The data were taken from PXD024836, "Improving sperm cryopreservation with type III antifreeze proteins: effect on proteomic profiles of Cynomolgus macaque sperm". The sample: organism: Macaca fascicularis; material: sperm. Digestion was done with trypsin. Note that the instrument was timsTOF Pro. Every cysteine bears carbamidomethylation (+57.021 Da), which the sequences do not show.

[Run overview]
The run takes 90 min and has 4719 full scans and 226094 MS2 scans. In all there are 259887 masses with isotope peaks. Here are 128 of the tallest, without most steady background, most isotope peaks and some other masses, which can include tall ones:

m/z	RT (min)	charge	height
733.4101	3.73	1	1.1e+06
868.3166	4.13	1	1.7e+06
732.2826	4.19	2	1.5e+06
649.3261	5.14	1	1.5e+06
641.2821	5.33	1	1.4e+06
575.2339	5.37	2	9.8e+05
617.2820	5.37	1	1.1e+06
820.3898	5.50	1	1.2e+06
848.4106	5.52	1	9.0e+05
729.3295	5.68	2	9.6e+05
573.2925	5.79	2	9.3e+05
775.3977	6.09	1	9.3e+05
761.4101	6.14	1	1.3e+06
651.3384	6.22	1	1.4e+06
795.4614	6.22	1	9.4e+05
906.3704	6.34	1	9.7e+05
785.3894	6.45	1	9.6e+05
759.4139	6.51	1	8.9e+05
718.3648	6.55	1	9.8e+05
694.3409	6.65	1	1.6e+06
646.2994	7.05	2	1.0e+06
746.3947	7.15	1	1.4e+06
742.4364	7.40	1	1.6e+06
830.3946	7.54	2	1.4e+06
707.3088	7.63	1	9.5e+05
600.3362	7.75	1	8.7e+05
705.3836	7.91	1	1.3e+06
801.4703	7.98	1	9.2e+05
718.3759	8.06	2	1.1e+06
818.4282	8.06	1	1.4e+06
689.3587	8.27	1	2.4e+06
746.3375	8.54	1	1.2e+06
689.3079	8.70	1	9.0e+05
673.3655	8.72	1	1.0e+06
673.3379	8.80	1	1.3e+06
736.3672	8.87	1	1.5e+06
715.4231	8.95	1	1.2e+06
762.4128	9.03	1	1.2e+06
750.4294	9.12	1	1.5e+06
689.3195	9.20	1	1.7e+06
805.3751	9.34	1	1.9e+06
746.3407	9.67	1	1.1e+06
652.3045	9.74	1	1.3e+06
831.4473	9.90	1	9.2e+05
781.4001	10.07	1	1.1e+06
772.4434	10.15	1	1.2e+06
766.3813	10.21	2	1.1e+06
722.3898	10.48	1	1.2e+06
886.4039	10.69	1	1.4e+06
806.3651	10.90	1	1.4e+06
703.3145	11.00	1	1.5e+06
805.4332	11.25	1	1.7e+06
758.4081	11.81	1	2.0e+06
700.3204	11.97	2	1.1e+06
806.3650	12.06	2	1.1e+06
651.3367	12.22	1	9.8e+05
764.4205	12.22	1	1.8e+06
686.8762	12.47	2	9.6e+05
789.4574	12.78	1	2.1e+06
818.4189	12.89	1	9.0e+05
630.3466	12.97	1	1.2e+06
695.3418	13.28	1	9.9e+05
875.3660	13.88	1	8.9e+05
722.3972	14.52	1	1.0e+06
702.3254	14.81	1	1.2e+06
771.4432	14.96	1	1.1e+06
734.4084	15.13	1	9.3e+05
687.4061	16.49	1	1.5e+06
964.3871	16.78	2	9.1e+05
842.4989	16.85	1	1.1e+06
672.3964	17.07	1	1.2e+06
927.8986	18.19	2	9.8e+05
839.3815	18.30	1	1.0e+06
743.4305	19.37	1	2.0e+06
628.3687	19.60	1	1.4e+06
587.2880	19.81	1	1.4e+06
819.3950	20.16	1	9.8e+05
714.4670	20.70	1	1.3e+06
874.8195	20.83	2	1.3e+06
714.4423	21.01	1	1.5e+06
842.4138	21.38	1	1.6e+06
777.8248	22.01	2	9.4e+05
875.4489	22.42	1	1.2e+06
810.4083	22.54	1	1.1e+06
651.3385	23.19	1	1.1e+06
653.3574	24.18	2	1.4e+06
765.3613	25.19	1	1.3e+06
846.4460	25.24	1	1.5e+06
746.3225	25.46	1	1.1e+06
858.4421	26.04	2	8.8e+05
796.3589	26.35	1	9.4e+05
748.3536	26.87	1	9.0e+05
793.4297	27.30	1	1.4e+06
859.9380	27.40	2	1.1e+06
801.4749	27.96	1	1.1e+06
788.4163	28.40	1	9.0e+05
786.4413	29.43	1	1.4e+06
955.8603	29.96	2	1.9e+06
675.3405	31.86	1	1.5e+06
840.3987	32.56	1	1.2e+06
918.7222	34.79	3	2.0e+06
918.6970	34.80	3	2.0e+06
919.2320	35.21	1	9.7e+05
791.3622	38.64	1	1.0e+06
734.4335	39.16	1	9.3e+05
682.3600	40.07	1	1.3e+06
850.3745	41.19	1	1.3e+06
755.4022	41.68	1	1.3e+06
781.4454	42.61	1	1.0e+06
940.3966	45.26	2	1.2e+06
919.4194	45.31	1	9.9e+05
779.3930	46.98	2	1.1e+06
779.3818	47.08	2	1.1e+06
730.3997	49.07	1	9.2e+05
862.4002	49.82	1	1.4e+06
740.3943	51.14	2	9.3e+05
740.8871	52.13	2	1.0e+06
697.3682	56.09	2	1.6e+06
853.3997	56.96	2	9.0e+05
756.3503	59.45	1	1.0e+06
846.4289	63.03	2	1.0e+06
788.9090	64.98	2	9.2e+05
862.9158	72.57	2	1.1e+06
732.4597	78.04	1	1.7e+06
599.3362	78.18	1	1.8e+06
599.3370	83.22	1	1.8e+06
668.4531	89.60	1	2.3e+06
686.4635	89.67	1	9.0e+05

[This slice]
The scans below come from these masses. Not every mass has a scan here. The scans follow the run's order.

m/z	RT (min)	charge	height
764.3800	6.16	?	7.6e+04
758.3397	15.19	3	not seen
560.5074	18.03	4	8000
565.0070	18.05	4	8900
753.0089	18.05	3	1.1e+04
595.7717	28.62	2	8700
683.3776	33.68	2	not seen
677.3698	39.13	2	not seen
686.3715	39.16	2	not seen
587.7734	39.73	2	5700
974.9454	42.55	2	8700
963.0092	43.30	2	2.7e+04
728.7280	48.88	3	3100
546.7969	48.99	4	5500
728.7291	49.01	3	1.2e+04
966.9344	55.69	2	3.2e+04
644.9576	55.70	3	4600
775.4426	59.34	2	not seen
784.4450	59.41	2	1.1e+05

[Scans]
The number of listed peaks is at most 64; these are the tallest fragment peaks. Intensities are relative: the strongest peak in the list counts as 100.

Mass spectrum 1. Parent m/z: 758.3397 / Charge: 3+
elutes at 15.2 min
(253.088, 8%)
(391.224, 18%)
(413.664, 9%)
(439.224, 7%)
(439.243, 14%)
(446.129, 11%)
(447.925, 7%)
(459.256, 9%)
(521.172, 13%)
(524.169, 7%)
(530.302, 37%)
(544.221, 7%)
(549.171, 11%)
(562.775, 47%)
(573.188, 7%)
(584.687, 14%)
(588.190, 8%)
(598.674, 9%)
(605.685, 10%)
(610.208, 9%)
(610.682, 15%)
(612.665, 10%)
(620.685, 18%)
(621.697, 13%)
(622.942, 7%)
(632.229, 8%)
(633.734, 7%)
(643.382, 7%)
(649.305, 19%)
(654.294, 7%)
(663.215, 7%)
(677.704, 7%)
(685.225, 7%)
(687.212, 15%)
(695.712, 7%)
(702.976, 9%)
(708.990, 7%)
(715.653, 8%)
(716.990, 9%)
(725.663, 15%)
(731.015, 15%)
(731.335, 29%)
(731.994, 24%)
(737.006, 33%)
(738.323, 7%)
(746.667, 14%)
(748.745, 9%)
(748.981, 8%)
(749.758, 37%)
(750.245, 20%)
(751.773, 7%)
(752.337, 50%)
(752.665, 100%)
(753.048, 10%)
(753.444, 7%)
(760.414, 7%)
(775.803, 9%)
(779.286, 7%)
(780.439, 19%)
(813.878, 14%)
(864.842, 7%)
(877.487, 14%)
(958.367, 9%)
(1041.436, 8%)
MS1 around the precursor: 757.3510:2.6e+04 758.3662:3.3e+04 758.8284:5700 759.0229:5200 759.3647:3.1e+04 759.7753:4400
Match: QM[+15.9949]EKDETVGDCSPHIANIGR
Match confidence: fairly confident
Explained peaks:
459.256: y4
530.302: y5
643.382: y6
780.439: y7
877.487: y8
439.243: y8(2+)
562.775: y10(2+)
715.653: y19(3+)
1041.436: b19-17(2+)
737.006: parent-64(3+)
752.337: parent-18(3+)
752.665: parent-17(3+)

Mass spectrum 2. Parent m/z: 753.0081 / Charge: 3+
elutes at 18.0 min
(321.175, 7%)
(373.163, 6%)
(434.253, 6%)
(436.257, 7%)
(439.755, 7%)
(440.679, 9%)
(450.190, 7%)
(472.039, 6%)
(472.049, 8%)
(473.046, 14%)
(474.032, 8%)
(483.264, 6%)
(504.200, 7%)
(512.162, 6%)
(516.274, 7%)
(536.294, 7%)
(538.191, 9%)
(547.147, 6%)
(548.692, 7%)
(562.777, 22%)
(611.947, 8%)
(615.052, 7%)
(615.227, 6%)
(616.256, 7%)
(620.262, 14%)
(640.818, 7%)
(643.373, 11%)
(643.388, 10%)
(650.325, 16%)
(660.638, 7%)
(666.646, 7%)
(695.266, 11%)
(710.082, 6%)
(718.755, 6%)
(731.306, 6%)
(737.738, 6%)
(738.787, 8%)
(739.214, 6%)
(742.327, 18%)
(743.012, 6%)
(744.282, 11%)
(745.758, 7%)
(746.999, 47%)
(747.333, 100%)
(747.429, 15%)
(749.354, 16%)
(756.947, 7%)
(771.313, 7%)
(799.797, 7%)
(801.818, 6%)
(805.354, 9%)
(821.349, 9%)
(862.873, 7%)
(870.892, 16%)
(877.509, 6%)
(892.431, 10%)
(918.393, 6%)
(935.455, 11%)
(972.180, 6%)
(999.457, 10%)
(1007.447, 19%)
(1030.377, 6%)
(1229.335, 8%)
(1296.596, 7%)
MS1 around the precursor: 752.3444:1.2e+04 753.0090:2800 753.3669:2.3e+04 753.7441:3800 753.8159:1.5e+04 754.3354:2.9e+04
Match: QMEKDETVGDCSPHIANIGR
Match confidence: fairly confident
Explained peaks:
643.388: y6
562.777: y10(2+)
1296.596: y12
870.892: y16(2+)
999.457: y18(2+)
666.646: y18(3+)
615.227: b5-17
744.282: b6-17
746.999: parent-18(3+)
747.333: parent-17(3+)

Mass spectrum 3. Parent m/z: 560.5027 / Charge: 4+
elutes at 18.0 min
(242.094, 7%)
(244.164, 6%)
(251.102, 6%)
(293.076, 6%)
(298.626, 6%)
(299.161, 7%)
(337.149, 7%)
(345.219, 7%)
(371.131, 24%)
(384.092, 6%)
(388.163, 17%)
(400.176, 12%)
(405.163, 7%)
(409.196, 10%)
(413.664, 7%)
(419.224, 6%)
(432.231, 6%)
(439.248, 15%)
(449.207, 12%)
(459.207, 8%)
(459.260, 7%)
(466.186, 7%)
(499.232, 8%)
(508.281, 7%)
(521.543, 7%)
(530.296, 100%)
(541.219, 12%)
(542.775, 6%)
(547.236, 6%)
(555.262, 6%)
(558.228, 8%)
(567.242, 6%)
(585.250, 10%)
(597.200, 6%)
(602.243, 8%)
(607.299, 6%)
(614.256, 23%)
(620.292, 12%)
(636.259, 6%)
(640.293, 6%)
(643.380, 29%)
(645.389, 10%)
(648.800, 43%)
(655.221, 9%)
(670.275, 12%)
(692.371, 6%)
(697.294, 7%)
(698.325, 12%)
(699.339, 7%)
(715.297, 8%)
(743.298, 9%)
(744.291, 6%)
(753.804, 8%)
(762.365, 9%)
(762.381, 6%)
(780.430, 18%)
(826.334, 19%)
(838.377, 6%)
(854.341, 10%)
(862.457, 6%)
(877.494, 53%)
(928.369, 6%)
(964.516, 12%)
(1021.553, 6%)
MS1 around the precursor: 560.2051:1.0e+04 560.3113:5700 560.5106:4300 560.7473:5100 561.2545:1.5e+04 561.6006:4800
Match: QMEKDET[-18.0106]VGDCSPHIANIGR
Match confidence: doubtful
Not ruled out: QMEKD[-18.0106]ETVGDCSPHIANIGR (doubtful); QME[-18.0106]KDETVGDCSPHIANIGR (doubtful); QMEKDE[-18.0106]TVGDCSPHIANIGR (doubtful)
Explained peaks, taking the likeliest candidate:
345.219: y3
459.260: y4
530.296: y5
643.380: y6
780.430: y7
877.494: y8
439.248: y8(2+)
964.516: y9
620.292: y11(2+)
648.800: y12(2+)
698.325: y13(2+)
558.228: b10(2+)
640.293: y12-17(2+)
242.094: b2-18
371.131: b3-18
499.232: b4-18
614.256: b5-18
743.298: b6-18
826.334: b7-18
413.664: b7-18(2+)

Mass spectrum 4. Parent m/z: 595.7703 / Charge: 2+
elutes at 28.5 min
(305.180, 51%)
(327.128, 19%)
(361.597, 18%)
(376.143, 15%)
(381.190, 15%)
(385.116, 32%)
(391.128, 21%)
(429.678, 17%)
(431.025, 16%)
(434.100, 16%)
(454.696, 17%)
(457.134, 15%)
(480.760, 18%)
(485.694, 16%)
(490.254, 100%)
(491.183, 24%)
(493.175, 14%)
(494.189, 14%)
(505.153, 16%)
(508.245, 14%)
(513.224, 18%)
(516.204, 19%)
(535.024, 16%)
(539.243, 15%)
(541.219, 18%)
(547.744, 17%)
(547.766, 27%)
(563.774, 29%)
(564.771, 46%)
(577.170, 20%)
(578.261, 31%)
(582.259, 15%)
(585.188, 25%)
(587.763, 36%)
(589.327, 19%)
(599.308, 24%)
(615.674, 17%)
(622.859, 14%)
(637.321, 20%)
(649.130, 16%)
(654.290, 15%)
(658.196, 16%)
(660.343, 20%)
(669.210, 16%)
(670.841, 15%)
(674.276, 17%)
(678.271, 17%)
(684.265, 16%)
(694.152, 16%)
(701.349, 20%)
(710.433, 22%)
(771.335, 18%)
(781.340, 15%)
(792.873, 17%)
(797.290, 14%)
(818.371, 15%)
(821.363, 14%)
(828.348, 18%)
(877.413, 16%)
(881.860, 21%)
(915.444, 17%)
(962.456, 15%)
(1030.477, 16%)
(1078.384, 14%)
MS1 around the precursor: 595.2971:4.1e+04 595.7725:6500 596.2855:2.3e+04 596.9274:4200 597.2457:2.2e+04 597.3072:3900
Match: PNDM[+15.9949]QVGQTGK
Match confidence: tentative
Explained peaks:
305.180: y3
490.254: y5
589.327: y6
327.128: b3
457.134: b4-17
585.188: b5-17
684.265: b6-17
563.774: parent-64(2+)

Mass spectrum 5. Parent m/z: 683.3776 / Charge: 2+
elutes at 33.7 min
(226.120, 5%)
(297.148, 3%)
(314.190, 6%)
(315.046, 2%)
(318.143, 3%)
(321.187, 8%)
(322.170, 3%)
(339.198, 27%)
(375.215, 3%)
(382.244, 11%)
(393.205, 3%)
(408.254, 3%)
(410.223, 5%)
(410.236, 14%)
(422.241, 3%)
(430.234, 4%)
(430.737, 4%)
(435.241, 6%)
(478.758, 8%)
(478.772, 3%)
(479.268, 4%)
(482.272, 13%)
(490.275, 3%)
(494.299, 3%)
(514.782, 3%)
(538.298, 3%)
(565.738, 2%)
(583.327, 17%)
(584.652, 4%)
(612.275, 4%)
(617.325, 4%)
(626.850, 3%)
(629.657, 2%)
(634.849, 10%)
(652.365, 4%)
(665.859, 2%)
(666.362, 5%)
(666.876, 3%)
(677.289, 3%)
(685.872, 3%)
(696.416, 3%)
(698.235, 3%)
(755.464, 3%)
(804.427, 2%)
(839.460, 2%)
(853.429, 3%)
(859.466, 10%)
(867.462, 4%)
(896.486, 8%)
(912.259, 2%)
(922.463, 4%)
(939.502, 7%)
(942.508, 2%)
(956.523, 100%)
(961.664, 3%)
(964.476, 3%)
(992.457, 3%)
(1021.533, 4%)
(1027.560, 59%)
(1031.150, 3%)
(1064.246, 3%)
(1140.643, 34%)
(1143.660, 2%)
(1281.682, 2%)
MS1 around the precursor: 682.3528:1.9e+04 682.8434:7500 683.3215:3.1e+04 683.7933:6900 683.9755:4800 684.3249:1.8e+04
Match: PQIAPYLTHGIR
Match confidence: confident
Explained peaks:
482.272: y4
583.327: y5
696.416: y6
859.466: y7
430.234: y7(2+)
956.523: y8
478.772: y8(2+)
1027.560: y9
1140.643: y10
634.849: y11(2+)
226.120: b2
339.198: b3
410.236: b4
1021.533: b9
939.502: y8-17
321.187: b3-18
322.170: b3-17
393.205: b4-17
490.275: b5-17
867.462: b8-17
382.244: a4
430.737: y7(2+) M+1

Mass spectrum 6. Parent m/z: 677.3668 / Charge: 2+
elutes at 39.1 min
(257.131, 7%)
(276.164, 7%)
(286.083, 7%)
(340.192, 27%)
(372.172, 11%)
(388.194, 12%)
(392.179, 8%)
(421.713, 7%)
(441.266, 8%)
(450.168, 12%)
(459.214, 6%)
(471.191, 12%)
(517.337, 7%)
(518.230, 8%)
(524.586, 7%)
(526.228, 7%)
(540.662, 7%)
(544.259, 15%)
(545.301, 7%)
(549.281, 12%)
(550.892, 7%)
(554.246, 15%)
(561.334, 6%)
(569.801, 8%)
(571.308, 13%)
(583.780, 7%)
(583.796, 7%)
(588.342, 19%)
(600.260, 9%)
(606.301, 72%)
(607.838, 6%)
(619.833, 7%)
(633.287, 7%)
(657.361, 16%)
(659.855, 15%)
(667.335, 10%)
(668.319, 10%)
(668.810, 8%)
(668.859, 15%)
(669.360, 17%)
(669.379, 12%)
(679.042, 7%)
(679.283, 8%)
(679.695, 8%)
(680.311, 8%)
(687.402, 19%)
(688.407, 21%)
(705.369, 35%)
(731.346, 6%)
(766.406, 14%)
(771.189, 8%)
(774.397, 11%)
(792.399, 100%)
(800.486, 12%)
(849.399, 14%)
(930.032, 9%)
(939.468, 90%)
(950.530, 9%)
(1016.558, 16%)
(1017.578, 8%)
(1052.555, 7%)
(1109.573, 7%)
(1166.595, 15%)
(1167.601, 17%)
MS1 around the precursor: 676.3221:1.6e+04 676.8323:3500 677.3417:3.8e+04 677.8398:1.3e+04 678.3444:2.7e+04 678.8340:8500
Match: no reliable match

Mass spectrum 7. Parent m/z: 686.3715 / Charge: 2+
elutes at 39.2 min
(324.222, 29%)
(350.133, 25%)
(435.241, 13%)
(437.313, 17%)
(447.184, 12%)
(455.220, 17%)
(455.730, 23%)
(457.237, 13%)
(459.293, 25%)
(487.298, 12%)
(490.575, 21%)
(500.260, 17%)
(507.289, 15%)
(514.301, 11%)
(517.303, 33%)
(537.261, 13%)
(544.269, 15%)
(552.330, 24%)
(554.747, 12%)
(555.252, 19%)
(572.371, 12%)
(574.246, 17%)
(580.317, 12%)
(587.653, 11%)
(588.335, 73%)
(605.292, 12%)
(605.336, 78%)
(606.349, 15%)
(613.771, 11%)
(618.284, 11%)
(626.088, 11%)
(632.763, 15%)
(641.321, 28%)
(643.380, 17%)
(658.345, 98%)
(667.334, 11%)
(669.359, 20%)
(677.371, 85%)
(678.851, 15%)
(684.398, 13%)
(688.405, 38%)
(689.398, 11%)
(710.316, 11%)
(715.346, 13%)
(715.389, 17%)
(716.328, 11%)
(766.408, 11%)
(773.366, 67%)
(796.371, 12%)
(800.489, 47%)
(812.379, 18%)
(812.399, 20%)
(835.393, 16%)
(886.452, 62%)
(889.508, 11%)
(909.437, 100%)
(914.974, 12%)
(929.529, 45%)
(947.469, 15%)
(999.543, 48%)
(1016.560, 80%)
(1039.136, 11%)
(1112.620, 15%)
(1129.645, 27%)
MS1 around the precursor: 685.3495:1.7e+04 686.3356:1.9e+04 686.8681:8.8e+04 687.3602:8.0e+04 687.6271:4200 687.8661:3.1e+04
Match: QNLSEIVALQTR
Match confidence: leaning
Not ruled out: QNLSELVALQTR (doubtful)
Explained peaks, taking the likeliest candidate:
517.303: y4
588.335: y5
800.489: y7
929.529: y8
1016.560: y9
1129.645: y10
999.543: y9-17
1112.620: y10-17
667.334: b6-18
677.371: parent-18(2+)
Likely also present: YPLLIDPQTQGK, charge 2, m/z 686.87; its peaks: y6 658.345, b6 715.389, y7 773.366, y8 886.452

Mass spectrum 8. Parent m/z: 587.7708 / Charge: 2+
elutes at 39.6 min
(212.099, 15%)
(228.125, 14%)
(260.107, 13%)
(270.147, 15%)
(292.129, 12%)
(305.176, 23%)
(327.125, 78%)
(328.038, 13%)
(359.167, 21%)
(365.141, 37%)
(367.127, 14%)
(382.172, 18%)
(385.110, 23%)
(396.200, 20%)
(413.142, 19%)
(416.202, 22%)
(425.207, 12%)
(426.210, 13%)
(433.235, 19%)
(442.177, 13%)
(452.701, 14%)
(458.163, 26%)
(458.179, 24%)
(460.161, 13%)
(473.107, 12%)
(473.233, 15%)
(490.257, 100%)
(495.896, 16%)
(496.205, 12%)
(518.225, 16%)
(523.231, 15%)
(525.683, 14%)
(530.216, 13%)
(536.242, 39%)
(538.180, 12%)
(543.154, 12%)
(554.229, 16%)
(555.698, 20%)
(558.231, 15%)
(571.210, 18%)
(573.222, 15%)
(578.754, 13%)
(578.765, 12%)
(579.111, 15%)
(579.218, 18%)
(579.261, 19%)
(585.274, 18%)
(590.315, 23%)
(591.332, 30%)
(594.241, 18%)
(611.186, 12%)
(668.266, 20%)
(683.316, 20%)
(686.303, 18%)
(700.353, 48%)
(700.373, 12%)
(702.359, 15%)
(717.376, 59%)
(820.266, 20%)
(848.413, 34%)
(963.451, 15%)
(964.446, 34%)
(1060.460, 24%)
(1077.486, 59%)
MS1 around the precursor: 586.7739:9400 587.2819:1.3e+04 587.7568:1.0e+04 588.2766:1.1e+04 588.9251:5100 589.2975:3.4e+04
Match: PNDMQVGQTGK
Match confidence: confident
Explained peaks:
305.176: y3
433.235: y4
490.257: y5
717.376: y7
848.413: y8
963.451: y9
1077.486: y10
212.099: b2
327.125: b3
458.163: b4
473.233: y5-17
700.353: y7-17
416.202: y8-17(2+)
1060.460: y10-17
668.266: b6-17
578.765: parent-18(2+)
579.261: parent-17(2+)

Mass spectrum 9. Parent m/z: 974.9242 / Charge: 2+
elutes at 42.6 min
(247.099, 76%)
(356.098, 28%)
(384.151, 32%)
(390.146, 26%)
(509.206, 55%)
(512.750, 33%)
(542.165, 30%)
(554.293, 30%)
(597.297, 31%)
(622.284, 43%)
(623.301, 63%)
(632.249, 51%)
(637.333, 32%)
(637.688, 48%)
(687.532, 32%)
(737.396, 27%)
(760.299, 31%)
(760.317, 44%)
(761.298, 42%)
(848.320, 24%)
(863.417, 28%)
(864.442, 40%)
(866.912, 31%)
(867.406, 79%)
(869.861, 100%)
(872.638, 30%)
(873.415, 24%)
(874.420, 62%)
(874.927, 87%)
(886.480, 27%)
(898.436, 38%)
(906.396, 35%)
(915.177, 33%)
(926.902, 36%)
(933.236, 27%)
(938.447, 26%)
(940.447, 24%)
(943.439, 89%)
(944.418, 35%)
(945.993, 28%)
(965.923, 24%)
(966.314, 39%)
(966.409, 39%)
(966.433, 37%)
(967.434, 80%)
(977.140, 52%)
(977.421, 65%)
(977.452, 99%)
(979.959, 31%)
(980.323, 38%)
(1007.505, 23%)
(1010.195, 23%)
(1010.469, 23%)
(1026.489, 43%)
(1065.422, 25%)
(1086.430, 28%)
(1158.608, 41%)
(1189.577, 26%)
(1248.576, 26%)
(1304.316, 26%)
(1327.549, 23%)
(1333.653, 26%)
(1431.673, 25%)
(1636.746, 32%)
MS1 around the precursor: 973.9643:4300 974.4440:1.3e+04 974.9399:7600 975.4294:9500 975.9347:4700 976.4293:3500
Match: PLCM[+15.9949]NQYYQILSSCR
Match confidence: confident
Explained peaks:
509.206: y4
622.284: y5
1026.489: y8
1189.577: y9
1431.673: y11
869.861: y13(2+)
632.249: b5
760.317: b6
1086.430: b8
1327.549: b10
965.923: parent-18(2+)
966.433: parent-17(2+)

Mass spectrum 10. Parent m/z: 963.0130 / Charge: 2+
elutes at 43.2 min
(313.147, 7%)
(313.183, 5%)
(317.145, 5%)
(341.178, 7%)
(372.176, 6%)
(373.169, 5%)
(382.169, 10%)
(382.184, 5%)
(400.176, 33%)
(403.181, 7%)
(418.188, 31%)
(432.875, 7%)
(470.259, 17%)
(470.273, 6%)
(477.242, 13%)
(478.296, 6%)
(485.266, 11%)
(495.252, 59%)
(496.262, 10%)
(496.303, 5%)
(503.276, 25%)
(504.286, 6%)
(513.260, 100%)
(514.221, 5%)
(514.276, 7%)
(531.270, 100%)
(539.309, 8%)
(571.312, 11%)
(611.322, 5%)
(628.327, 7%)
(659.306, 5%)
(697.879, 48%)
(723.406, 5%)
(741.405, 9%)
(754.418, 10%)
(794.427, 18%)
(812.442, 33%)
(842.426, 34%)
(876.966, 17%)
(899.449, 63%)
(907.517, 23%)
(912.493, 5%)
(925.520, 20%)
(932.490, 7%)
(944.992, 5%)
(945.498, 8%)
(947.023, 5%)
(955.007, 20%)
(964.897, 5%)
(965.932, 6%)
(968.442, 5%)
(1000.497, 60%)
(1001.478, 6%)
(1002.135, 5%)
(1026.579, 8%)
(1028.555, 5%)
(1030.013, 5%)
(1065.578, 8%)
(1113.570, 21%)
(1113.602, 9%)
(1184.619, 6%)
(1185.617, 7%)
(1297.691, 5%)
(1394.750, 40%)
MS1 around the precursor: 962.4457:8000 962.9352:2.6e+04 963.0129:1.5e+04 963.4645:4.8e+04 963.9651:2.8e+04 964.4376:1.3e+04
Match: TATGSIPLAITGPSSTPTPR
Match confidence: confident
Explained peaks:
470.273: y4
571.312: y5
842.426: y8
899.449: y9
1000.497: y10
1113.570: y11
1184.619: y12
1297.691: y13
1394.750: y14
697.879: y14(2+)
754.418: y15(2+)
876.966: y18(2+)
912.493: y19(2+)
418.188: b5
531.270: b6
628.327: b7
741.405: b8
812.442: b9
925.520: b10
1026.579: b11
313.147: b4-18
400.176: b5-18
513.260: b6-18
723.406: b8-18
794.427: b9-18
907.517: b10-18
1065.578: b12-18
503.276: a6
317.145: int(ATGS)
373.169: int(PSST)
1185.617: y12 M+1

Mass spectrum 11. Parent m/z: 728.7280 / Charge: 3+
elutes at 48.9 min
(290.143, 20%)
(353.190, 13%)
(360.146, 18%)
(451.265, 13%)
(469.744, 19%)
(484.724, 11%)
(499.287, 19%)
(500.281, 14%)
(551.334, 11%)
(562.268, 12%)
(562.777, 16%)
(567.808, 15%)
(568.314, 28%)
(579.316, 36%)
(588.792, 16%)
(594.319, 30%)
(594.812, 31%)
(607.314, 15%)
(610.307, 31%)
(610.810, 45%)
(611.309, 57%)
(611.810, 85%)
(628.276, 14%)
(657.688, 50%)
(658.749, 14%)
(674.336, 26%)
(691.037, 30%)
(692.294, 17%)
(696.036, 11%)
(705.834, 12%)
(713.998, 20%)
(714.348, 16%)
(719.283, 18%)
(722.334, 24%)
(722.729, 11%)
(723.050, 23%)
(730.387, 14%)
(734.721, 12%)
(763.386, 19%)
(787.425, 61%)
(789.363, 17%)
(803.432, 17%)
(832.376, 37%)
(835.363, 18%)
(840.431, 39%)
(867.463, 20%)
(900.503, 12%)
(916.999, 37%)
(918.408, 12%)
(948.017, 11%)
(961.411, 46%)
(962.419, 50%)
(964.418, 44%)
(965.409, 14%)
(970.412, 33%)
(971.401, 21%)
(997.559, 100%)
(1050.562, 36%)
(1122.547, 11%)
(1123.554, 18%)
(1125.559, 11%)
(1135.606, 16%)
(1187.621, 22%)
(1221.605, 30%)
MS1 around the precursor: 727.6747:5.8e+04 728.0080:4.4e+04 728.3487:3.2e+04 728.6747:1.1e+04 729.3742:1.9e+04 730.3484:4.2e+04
Match: ITHVQFNPIHPIIIVGDDR
Match confidence: leaning
Not ruled out: LTHVQFNPIHPIIIVGDDR (doubtful)
Explained peaks, taking the likeliest candidate:
290.143: y2
674.336: y6
787.425: y7
900.503: y8
997.559: y9
499.287: y9(2+)
567.808: y10(2+)
803.432: y14(2+)
867.463: y15(2+)
916.999: y16(2+)
691.037: y18(3+)
451.265: b4
579.316: b5
840.431: b7
1050.562: b9
1187.621: b10
594.319: b10(2+)
948.017: b17(2+)
722.729: parent-18(3+)
723.050: parent-17(3+)

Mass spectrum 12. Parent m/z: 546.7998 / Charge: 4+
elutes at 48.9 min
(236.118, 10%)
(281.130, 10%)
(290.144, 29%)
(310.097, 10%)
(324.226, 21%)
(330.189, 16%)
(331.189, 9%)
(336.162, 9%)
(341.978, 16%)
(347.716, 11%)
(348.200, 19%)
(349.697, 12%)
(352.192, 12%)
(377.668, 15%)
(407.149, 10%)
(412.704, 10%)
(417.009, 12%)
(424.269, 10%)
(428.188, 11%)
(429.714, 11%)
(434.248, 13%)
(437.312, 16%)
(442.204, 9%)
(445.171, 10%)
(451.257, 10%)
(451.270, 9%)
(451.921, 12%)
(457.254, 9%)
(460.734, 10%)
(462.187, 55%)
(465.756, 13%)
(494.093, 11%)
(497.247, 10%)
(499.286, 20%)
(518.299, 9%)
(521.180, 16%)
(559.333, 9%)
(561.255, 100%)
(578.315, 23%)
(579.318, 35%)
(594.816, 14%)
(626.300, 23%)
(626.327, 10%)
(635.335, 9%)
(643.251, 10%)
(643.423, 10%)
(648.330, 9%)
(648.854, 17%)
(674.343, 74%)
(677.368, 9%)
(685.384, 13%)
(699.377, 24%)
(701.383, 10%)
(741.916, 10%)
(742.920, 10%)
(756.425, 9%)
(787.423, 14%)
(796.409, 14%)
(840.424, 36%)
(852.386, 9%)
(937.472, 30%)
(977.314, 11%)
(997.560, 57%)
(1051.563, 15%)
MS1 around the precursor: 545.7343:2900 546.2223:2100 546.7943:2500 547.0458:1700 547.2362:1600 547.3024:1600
Match: ITHVQFNPIHPIIIVGDDR
Match confidence: leaning
Not ruled out: LTHVQFNPIHPIIIVGDDR (doubtful)
Explained peaks, taking the likeliest candidate:
290.144: y2
462.187: y4
561.255: y5
281.130: y5(2+)
674.343: y6
787.423: y7
997.560: y9
499.286: y9(2+)
352.192: b3
451.270: b4
579.318: b5
840.424: b7
937.472: b8
699.377: b12(2+)
445.171: y4-17
460.734: b8-17(2+)
324.226: int(PII)
348.200: int(PIH)

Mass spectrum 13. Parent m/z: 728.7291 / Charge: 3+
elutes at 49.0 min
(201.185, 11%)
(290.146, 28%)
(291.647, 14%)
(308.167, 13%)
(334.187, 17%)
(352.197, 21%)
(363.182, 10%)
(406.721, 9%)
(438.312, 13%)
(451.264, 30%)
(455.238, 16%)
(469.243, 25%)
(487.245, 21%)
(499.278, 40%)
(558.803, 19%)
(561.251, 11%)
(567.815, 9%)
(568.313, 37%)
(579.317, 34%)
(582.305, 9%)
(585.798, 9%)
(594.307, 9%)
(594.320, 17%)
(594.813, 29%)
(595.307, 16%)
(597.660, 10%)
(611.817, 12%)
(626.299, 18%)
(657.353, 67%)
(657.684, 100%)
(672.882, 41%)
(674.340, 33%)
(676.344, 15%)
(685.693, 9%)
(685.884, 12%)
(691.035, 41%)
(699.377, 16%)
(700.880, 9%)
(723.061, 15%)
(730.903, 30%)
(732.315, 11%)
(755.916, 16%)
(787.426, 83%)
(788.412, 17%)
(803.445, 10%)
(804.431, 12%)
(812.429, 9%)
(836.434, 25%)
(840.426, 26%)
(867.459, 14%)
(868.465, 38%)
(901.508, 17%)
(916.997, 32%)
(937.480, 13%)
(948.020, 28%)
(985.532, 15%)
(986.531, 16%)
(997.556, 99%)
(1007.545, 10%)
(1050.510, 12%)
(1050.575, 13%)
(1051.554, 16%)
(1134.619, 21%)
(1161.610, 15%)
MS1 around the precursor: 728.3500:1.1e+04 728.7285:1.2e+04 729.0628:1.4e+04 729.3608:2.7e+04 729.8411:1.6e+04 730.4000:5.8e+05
Match: ITHVQFNPIHPIIIVGDDR
Match confidence: leaning
Not ruled out: LTHVQFNPIHPIIIVGDDR (doubtful)
Explained peaks, taking the likeliest candidate:
290.146: y2
561.251: y5
674.340: y6
787.426: y7
997.556: y9
499.278: y9(2+)
1134.619: y10
567.815: y10(2+)
672.882: y12(2+)
803.445: y14(2+)
867.459: y15(2+)
916.997: y16(2+)
985.532: y17(2+)
657.353: y17(3+)
691.035: y18(3+)
352.197: b3
451.264: b4
579.317: b5
840.426: b7
937.480: b8
469.243: b8(2+)
1050.575: b9
594.320: b10(2+)
699.377: b12(2+)
755.916: b13(2+)
948.020: b17(2+)
558.803: y10-18(2+)
334.187: b3-18
585.798: b10-17(2+)
812.429: a7
723.061: parent-17(3+)
657.684: y17(3+) M+1

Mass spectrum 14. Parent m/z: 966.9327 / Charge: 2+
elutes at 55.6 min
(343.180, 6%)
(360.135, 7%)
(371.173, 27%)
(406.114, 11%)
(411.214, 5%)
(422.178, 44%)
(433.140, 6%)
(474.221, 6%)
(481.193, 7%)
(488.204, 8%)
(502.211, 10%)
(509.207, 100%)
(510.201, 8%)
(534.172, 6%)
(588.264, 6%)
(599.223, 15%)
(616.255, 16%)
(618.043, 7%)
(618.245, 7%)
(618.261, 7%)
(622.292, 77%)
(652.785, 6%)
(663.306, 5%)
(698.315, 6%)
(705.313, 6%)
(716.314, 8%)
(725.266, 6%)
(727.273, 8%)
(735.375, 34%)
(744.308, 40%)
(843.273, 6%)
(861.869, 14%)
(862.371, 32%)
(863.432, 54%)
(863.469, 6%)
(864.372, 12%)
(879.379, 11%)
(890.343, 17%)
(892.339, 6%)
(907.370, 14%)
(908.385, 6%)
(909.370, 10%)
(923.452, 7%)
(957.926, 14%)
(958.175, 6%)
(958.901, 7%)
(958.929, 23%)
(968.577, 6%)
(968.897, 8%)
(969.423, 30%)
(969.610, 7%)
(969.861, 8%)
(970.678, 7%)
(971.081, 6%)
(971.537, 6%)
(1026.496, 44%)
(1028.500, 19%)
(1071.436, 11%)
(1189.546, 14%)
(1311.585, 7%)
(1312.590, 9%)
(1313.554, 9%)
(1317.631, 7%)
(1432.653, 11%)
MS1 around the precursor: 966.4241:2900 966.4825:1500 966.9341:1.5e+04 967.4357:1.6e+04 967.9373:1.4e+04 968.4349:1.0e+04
Compared with scan 9, this peptide measures about 15.98 Da lighter. The peaks in common include scan 9's y4, y5 and y8. Moved by the same mass, divided by the ion's charge: scan 9's b5 to 616.255, b10 to 1311.585, y13(2+) to 861.869.
Match: PLCMNQYYQILSSCR
Match confidence: confident
Explained peaks:
422.178: y3
509.207: y4
622.292: y5
735.375: y6
863.432: y7
1026.496: y8
1189.546: y9
1317.631: y10
861.869: y13(2+)
371.173: b3
502.211: b4
616.255: b5
744.308: b6
907.370: b7
1311.585: b10
599.223: b5-17
727.273: b6-17
890.343: b7-17
343.180: a3
716.314: a6
879.379: a7
957.926: parent-18(2+)
534.172: int(CMNQ)
1312.590: b10 M+1

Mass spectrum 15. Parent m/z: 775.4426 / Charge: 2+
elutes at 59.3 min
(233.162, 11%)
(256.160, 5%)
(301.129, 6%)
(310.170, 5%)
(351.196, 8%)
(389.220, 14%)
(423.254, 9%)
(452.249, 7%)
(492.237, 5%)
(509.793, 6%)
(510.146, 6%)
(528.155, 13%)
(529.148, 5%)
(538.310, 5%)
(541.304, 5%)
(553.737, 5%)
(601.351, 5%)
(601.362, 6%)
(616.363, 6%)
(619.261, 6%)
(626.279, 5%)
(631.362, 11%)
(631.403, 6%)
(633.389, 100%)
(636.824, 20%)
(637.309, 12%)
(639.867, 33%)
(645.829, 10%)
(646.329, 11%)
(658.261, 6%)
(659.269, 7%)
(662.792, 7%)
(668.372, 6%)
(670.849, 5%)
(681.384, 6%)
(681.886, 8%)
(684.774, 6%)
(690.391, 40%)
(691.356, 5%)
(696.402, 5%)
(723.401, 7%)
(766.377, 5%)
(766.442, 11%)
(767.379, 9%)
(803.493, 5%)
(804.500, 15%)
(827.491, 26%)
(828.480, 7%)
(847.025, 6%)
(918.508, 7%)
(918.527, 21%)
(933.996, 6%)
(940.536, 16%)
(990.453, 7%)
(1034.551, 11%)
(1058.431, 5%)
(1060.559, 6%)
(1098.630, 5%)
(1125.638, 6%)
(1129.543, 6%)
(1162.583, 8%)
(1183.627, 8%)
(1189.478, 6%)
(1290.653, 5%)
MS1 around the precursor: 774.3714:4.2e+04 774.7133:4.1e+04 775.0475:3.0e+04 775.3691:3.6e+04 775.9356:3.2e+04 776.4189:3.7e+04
Match: GLTPT[-18.0106]GTLPLGVLSGGK
Match confidence: doubtful
Explained peaks:
827.491: y9
1098.630: y12
639.867: y14(2+)
690.391: y15(2+)
452.249: b5
723.401: b8
541.304: y12-17(2+)
631.362: y14-17(2+)
681.384: y15-18(2+)
681.886: y15-17(2+)
351.196: b4-18
766.442: parent-18(2+)

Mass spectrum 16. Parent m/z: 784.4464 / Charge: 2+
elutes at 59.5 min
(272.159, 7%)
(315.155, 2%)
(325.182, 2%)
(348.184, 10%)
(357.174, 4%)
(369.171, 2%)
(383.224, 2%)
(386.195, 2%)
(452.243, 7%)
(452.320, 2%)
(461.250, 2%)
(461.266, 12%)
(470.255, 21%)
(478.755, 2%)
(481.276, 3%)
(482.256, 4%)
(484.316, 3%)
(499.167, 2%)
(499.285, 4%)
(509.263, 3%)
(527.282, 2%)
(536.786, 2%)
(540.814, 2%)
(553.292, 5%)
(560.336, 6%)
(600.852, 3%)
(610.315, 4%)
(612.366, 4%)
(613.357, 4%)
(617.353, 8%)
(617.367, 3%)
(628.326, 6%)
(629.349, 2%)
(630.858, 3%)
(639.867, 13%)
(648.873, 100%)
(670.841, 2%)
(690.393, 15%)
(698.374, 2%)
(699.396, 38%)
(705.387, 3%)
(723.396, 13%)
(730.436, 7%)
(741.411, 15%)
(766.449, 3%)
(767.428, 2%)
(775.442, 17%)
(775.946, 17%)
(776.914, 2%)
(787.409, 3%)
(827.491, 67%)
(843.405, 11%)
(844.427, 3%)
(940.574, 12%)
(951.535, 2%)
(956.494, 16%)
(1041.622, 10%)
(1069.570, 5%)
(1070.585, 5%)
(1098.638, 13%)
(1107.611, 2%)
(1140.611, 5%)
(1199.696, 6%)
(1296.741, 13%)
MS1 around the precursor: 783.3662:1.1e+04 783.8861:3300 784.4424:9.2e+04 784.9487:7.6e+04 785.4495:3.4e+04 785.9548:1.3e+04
Match: GLTPTGTLPLGVLSGGK
Match confidence: confident
Explained peaks:
348.184: y4
461.266: y5
560.336: y6
617.367: y7
730.436: y8
827.491: y9
940.574: y10
1041.622: y11
1098.638: y12
1199.696: y13
1296.741: y14
648.873: y14(2+)
699.396: y15(2+)
272.159: b3
470.255: b5
527.282: b6
628.326: b7
741.411: b8
951.535: b10
1107.611: b12
540.814: y12-18(2+)
639.867: y14-18(2+)
690.393: y15-18(2+)
452.243: b5-18
509.263: b6-18
610.315: b7-18
723.396: b8-18
499.285: a6
775.442: parent-18(2+)
775.946: parent-17(2+)
357.174: int(TPTG)

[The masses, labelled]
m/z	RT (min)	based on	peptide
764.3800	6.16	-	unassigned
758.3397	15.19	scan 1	QM[+15.9949]EKDETVGDCSPHIANIGR
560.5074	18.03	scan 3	QMEKDET[-18.0106]VGDCSPHIANIGR (site uncertain)
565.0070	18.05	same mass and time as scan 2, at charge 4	QMEKDETVGDCSPHIANIGR
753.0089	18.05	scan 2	QMEKDETVGDCSPHIANIGR
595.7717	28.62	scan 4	PNDM[+15.9949]QVGQTGK (only a guess)
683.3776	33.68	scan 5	PQIAPYLTHGIR
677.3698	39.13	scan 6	unassigned
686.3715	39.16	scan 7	QNLSEIVALQTR (I or L uncertain)
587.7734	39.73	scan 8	PNDMQVGQTGK
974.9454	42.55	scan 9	PLCM[+15.9949]NQYYQILSSCR
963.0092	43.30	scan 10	TATGSIPLAITGPSSTPTPR
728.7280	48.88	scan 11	ITHVQFNPIHPIIIVGDDR (I or L uncertain)
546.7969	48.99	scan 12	ITHVQFNPIHPIIIVGDDR (I or L uncertain)
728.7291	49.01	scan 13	ITHVQFNPIHPIIIVGDDR (I or L uncertain)
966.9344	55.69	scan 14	PLCMNQYYQILSSCR
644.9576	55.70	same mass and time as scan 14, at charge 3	PLCMNQYYQILSSCR
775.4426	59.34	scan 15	GLTPT[-18.0106]GTLPLGVLSGGK (only a guess)
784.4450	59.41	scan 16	GLTPTGTLPLGVLSGGK